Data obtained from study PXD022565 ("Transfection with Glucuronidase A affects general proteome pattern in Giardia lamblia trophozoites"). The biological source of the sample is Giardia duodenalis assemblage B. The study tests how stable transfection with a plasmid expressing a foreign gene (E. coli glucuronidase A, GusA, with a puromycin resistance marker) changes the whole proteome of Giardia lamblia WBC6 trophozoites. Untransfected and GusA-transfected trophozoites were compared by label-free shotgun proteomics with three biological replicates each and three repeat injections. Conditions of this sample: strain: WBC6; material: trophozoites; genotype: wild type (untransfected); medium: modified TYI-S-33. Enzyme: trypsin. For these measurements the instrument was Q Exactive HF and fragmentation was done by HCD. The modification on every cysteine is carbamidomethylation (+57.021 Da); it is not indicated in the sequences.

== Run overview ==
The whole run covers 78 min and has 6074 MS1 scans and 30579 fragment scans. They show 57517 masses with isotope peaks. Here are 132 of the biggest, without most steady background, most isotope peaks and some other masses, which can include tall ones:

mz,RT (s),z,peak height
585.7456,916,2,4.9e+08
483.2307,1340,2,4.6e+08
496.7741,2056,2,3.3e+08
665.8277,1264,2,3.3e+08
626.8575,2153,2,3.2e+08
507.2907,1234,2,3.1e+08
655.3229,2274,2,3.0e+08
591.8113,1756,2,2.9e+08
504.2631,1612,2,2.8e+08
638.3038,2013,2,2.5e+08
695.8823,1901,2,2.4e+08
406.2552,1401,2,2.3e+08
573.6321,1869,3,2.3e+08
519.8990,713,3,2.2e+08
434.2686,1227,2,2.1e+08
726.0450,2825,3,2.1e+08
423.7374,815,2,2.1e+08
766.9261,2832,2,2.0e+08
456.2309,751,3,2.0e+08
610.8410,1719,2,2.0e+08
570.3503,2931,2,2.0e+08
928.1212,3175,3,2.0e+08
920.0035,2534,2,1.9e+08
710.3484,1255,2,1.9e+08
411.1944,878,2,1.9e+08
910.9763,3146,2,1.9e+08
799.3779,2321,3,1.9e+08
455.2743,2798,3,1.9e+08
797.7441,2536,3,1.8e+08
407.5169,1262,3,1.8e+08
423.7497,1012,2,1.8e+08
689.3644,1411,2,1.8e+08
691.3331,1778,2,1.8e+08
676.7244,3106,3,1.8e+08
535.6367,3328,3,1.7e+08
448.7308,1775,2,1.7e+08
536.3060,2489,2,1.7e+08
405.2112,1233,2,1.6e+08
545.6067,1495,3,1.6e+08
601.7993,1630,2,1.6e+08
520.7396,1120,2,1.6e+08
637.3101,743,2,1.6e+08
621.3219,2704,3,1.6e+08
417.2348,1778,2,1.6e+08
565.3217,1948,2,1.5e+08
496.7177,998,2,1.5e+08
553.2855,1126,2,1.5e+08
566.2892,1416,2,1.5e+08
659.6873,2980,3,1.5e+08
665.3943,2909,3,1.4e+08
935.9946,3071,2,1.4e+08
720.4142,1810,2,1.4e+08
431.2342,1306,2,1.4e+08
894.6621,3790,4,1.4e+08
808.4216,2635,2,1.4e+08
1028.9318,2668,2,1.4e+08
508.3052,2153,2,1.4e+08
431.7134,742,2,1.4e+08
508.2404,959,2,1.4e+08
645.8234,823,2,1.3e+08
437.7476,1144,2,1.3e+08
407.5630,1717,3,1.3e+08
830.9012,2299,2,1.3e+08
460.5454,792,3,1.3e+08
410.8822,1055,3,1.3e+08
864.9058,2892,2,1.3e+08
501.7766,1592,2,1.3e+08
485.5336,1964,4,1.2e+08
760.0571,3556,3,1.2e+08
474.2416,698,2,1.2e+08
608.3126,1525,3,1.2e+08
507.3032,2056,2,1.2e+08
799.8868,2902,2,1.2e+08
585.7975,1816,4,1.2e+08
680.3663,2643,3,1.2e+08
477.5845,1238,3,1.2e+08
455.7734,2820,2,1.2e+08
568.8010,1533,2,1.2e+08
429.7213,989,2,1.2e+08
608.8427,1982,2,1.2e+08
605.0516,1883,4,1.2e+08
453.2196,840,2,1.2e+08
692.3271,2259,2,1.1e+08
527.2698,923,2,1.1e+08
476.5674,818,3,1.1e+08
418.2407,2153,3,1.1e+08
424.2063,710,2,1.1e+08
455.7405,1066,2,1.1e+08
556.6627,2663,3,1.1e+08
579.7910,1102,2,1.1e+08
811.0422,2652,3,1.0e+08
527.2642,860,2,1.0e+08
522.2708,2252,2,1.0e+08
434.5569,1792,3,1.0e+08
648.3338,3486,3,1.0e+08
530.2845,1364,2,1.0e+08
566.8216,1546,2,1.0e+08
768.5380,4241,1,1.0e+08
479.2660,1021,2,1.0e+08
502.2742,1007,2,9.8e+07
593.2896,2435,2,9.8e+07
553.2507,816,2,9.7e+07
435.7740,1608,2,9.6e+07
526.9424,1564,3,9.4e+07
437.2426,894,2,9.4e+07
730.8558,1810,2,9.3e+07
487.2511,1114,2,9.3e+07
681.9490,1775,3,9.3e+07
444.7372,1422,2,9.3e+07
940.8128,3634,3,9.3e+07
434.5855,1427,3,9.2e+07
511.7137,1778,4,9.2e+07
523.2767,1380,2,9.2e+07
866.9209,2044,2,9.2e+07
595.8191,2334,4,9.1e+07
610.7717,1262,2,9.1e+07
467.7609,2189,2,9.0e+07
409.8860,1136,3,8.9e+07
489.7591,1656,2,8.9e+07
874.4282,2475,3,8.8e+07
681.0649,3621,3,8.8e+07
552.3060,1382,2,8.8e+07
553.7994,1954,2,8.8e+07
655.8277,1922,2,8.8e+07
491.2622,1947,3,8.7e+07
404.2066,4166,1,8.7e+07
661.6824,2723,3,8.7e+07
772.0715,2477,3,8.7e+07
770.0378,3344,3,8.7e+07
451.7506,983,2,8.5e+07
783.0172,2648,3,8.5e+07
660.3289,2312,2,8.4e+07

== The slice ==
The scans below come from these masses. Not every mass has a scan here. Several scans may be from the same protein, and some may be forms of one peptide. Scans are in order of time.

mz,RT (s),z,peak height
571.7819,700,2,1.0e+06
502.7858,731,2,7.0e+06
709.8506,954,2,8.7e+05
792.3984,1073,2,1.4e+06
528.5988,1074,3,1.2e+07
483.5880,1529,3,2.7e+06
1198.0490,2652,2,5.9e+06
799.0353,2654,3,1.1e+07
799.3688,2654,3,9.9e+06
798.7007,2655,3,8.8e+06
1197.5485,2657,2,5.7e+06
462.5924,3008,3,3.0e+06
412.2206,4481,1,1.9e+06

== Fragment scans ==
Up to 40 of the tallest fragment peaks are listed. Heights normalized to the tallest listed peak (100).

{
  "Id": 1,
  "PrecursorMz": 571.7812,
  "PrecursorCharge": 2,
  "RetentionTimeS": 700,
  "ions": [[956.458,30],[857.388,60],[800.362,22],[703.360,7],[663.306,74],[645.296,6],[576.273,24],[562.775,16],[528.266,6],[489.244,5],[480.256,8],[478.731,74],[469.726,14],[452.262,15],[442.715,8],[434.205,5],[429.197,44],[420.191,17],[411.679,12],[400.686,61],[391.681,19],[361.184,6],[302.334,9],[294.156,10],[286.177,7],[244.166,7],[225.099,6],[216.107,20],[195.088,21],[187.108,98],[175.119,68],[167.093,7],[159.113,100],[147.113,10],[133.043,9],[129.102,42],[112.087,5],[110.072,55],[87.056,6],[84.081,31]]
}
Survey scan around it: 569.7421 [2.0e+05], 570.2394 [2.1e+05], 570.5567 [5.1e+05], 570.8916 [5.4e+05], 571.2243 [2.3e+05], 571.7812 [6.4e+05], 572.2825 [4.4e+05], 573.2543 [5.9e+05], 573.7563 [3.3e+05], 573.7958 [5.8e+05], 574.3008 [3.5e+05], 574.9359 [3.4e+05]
Best hit: SVVGHSSQADR
Posterior probability: 99%
Ions assigned:
110.07: immonium H
112.09: immonium R-NH3
159.11: a2
167.09: int GH-CO
175.12: y1
187.11: b2
195.09: int GH
225.10: int HS
286.18: b3
294.16: int VGH
361.18: y3
391.68: y7-H2O++
400.69: y7++
420.19: y8-H2O++
429.20: y8++
452.26: a5
469.73: y9-H2O++
478.73: y9++
480.26: b5
489.24: y4
528.27: y10++
562.78: prec-H2O++
576.27: y5
645.30: y6-H2O
663.31: y6
800.36: y7
857.39: y8
956.46: y9

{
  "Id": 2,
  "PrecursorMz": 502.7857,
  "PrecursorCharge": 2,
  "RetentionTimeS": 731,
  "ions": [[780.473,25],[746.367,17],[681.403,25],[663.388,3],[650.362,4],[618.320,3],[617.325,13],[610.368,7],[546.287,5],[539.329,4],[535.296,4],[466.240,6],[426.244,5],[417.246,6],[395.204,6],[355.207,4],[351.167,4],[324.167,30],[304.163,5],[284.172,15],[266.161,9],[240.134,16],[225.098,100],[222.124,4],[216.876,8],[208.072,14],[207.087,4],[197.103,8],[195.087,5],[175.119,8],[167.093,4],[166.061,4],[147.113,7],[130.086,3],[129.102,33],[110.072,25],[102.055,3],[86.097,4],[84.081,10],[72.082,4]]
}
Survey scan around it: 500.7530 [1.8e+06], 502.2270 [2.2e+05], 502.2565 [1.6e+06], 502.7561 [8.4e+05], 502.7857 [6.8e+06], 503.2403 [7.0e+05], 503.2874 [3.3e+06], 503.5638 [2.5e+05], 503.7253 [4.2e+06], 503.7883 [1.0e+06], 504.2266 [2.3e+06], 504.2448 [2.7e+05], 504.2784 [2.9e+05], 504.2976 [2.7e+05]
Best hit: SHVAAIAAHK
Posterior probability: 99%
Ions assigned:
72.08: immonium V
84.08: immonium K-NH3
86.10: immonium L/I
110.07: immonium H
129.10: y1-H2O
130.09: y1-NH3
147.11: y1
197.10: a2
207.09: b2-H2O
225.10: b2
266.16: y2-H2O
284.17: y2
324.17: b3
355.21: y3
395.20: b4
426.24: y4
466.24: b5
539.33: y5
610.37: y6
650.36: b7
681.40: y7
780.47: y8
Likely interfering peptide: EKEAEIER/2 at m/z 502.26, with y1 175.12, y2 304.16, y3 417.25, y4 546.29, y5 617.33, y6 746.37

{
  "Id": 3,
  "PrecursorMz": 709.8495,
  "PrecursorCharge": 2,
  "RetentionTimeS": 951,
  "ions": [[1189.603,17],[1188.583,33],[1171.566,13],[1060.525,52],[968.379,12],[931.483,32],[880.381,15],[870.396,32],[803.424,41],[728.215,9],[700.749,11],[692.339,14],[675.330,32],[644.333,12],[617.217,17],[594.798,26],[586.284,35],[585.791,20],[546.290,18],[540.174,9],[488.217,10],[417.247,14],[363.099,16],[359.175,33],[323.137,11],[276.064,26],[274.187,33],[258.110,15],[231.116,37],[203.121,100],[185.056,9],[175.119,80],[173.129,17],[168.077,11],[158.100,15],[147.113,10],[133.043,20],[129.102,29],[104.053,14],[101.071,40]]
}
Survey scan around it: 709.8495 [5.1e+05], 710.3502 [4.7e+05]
Best hit: MVQEQKEELER
Posterior probability: 99%
Ions assigned:
101.07: immonium Q
104.05: immonium M
175.12: y1
203.12: a2
231.12: b2
258.11: int QE
359.18: b3
417.25: y3
488.22: b4
546.29: y4
585.79: y9-H2O++
586.28: y9-NH3++
594.80: y9++
644.33: y10++
675.33: y5
803.42: y6
931.48: y7
1060.53: y8
1171.57: y9-NH3
1188.58: y9

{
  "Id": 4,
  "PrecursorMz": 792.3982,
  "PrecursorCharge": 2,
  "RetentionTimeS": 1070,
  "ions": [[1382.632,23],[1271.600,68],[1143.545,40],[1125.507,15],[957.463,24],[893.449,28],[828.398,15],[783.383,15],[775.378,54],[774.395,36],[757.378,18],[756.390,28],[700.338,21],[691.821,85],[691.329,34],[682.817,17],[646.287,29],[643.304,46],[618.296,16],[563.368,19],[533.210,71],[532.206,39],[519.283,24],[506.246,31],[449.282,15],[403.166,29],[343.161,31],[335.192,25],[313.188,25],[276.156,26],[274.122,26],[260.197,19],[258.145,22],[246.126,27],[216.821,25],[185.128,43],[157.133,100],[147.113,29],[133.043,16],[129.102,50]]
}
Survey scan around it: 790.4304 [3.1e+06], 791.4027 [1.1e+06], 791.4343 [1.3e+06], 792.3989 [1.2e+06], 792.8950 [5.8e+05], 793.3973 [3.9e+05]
Best hit: AIQGASYHLHTEEK
Posterior probability: 99%
Ions assigned:
129.10: y1-H2O
147.11: y1
157.13: a2
185.13: b2
258.15: y2-H2O
276.16: y2
313.19: b3
506.25: y4
643.30: y5
691.82: y12-NH3++
700.34: y12++
756.39: y6
783.38: prec-H2O++
828.40: b8
893.45: y7
1143.55: y9
1271.60: y11
1382.63: y12-NH3

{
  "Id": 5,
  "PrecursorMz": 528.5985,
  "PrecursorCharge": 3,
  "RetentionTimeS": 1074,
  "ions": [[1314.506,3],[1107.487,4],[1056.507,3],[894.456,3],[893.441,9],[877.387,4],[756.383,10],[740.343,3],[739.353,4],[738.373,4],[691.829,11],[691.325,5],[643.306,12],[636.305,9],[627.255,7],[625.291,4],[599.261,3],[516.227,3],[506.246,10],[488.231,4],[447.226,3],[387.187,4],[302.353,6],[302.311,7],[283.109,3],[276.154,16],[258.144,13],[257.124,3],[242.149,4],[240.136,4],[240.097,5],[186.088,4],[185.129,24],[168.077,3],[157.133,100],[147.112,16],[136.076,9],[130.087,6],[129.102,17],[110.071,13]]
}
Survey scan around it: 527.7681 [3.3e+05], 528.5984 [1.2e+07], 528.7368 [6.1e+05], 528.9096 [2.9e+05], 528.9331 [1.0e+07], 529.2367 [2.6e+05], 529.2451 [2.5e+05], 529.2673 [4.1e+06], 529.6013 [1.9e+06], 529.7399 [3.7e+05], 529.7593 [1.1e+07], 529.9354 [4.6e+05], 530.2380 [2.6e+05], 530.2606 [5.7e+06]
The same neutral mass as scan 4, at another charge and at about the same time. The peaks in common include scan 4's b2, y1, y2, y4, y5, y6 and y7.
Best hit: AIQGASYHLHTEEK
Posterior probability: 99%
Ions assigned:
110.07: immonium H
129.10: y1-H2O
130.09: y1-NH3
136.08: immonium Y
147.11: y1
157.13: a2
185.13: b2
186.09: int QG
242.15: int IQ
257.12: int QGA
258.14: y2-H2O
276.15: y2
387.19: y3-H2O
447.23: y7++
488.23: y4-H2O
506.25: y4
625.29: y5-H2O
636.31: y11++
643.31: y5
691.33: y12-H2O++
691.83: y12-NH3++
738.37: y6-H2O
739.35: y6-NH3
756.38: y6
893.44: y7
1056.51: y8

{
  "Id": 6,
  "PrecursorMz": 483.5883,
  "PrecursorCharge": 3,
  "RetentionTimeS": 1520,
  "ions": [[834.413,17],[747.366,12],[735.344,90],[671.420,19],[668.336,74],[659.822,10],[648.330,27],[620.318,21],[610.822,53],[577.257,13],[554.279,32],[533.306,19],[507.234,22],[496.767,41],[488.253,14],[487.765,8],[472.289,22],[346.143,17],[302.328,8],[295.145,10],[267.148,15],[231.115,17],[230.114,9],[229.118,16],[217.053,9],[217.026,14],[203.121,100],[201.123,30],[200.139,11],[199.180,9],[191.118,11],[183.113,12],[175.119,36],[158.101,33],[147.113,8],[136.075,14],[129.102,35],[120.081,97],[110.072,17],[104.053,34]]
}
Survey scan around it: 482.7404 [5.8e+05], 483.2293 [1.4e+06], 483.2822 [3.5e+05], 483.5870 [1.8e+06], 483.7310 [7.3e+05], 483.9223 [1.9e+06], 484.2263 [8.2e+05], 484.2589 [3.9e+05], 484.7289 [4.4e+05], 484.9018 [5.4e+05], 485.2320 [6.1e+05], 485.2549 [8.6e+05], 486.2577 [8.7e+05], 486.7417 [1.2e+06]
Best hit: LDLDQKEFERR
Posterior probability: 99%
Ions assigned:
120.08: immonium F
175.12: y1
201.12: a2
229.12: b2
487.77: y7-H2O++
488.25: y7-NH3++
496.77: y7++
554.28: y8++
610.82: y9++
659.82: y10-NH3++
668.34: y10++

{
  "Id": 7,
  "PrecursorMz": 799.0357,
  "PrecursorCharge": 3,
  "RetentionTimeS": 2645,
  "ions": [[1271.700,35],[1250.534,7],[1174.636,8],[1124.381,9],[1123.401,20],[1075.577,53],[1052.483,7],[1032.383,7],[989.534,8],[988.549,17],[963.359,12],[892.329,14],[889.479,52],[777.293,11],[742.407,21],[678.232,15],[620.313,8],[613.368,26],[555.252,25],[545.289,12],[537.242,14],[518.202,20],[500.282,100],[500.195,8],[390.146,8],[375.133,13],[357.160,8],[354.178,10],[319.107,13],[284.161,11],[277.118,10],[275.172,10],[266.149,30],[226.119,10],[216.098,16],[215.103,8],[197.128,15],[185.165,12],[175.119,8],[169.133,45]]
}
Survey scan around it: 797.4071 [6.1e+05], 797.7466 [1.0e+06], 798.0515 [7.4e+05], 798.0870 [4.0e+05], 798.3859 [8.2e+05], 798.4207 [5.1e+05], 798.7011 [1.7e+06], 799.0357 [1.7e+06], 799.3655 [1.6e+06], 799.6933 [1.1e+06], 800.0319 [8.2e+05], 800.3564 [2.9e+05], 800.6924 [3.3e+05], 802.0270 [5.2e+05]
Best hit: CSAAGACVDACPVSVFELPQGAK at M+1
Posterior probability: 99%
Ions assigned:
169.13: int PV-CO
197.13: int PV
215.10: int VD
226.12: int PQ
266.15: int PVS-H2O
275.17: y3
277.12: int FE
284.16: int PVS
319.11: b3
354.18: int PQGA
357.16: int CPV
375.13: int CVD
390.15: b4
500.20: b6-H2O
500.28: y5
518.20: b6
613.37: y6
678.23: b7
742.41: y7
777.29: b8
889.48: y8
892.33: b9
963.36: b10
988.55: y9
1075.58: y10
1123.40: b11
1174.64: y11
1271.70: y12

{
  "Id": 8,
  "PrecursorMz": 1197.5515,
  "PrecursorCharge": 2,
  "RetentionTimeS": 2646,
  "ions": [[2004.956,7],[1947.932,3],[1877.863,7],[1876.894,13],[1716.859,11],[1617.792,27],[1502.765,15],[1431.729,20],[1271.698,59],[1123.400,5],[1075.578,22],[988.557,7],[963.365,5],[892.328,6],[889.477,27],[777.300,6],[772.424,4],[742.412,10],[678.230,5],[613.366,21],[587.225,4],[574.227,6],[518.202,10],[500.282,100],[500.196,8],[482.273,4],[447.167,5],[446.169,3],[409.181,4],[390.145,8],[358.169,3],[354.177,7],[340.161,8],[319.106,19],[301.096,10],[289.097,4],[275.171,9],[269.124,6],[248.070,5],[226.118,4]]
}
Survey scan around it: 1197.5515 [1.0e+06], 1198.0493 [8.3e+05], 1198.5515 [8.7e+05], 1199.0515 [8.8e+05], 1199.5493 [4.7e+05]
Best hit: CSAAGACVDACPVSVFELPQGAK
Posterior probability: 99%
Ions assigned:
226.12: int PQ
248.07: b2
275.17: y3
289.10: int GAC
301.10: b3-H2O
319.11: b3
354.18: int PQGA
390.15: b4
446.17: int ACVD
447.17: b5
500.20: b6-H2O
500.28: y5
518.20: b6
613.37: y6
678.23: b7
742.41: y7
777.30: b8
889.48: y8
892.33: b9
963.37: b10
1075.58: y10
1123.40: b11
1271.70: y12
1431.73: y13
1502.77: y14
1617.79: y15
1716.86: y16
1876.89: y17
1947.93: y18
2004.96: y19

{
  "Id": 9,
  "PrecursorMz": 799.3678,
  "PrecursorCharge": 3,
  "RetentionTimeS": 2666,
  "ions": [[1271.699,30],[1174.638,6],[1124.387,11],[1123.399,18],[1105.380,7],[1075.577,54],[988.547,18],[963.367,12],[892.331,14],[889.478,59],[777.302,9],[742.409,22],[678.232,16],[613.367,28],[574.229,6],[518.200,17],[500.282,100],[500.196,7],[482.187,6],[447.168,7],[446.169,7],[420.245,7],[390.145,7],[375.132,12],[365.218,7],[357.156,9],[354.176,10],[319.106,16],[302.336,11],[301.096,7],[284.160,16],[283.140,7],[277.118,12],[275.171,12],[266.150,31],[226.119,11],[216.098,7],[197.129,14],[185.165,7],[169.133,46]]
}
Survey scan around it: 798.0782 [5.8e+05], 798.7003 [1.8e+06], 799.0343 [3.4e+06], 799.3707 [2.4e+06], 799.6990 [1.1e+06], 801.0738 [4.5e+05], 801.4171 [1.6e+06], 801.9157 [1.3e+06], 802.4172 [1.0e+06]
Best hit: CSAAGACVDACPVSVFELPQGAK at M+2
Posterior probability: 99%
Ions assigned:
169.13: int PV-CO
197.13: int PV
226.12: int PQ
266.15: int PVS-H2O
275.17: y3
277.12: int FE
283.14: int PQG
284.16: int PVS
301.10: b3-H2O
319.11: b3
354.18: int PQGA
375.13: int CVD
390.15: b4
446.17: int ACVD
447.17: b5
500.20: b6-H2O
500.28: y5
518.20: b6
613.37: y6
678.23: b7
742.41: y7
777.30: b8
889.48: y8
892.33: b9
963.37: b10
988.55: y9
1075.58: y10
1105.38: b11-H2O
1123.40: b11
1174.64: y11
1271.70: y12

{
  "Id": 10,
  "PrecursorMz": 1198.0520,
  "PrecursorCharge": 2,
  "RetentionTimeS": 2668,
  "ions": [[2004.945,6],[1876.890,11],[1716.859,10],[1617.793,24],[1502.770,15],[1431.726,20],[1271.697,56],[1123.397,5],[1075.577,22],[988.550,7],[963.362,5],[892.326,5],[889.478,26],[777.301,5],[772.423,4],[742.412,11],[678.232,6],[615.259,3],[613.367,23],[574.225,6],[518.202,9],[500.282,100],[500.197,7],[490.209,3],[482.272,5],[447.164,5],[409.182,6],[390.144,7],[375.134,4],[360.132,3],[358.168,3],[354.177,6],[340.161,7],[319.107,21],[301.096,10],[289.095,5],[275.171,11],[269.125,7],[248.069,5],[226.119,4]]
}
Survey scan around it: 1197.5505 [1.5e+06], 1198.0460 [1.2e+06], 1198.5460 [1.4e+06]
Best hit: CSAAGACVDACPVSVFELPQGAK at M+1
Posterior probability: 99%
Ions assigned:
226.12: int PQ
248.07: b2
275.17: y3
289.10: int GAC
301.10: b3-H2O
319.11: b3
354.18: int PQGA
360.13: int AGAC
375.13: int CVD
390.14: b4
447.16: b5
490.21: a6
500.20: b6-H2O
500.28: y5
518.20: b6
613.37: y6
678.23: b7
742.41: y7
777.30: b8
889.48: y8
892.33: b9
963.36: b10
988.55: y9
1075.58: y10
1123.40: b11
1271.70: y12
1431.73: y13
1502.77: y14
1617.79: y15
1716.86: y16
1876.89: y17
2004.95: y19

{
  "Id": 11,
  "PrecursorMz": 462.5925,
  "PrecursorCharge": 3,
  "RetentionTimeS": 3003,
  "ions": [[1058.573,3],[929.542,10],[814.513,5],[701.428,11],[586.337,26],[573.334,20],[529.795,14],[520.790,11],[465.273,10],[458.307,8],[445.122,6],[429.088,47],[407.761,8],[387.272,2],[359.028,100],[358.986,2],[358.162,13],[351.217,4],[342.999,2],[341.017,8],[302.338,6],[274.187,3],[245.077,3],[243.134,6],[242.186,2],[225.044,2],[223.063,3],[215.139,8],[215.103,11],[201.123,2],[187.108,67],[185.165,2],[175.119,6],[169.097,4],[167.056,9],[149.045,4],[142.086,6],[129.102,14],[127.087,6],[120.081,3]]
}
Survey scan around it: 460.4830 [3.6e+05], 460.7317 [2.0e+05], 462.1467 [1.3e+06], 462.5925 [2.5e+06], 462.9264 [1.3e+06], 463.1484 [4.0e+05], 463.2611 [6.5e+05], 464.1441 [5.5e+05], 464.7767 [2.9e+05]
Best hit: DVIEDLKDALVR
Posterior probability: 99%
Ions assigned:
175.12: y1
187.11: a2
215.10: b2
215.14: int IE-CO
242.19: int LK
243.13: int IE
245.08: int ED
274.19: y2
351.22: y6++
358.16: int IED
387.27: y3
407.76: y7++
458.31: y4
465.27: y8++
520.79: y9-H2O++
529.80: y9++
573.33: y5
586.34: y10++
701.43: y6
814.51: y7
929.54: y8
1058.57: y9

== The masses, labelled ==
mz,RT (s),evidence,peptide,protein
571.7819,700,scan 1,SVVGHSSQADR,-
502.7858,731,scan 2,SHVAAIAAHK,-
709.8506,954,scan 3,MVQEQKEELER,-
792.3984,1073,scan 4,AIQGASYHLHTEEK,-
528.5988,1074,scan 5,AIQGASYHLHTEEK,-
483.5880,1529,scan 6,LDLDQKEFERR,-
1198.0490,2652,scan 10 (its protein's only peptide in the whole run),CSAAGACVDACPVSVFELPQGAK at M+1,4Fe-4S binding domain family protein (A0A132NVB7) (rests on one peptide)
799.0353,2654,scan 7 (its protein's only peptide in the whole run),CSAAGACVDACPVSVFELPQGAK at M+1,4Fe-4S binding domain family protein (A0A132NVB7) (rests on one peptide)
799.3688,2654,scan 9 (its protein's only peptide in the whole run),CSAAGACVDACPVSVFELPQGAK at M+2,4Fe-4S binding domain family protein (A0A132NVB7) (rests on one peptide)
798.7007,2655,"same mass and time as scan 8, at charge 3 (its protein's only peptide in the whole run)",CSAAGACVDACPVSVFELPQGAK,4Fe-4S binding domain family protein (A0A132NVB7) (rests on one peptide)
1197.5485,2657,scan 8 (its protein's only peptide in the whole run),CSAAGACVDACPVSVFELPQGAK,4Fe-4S binding domain family protein (A0A132NVB7) (rests on one peptide)
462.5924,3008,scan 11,DVIEDLKDALVR,-
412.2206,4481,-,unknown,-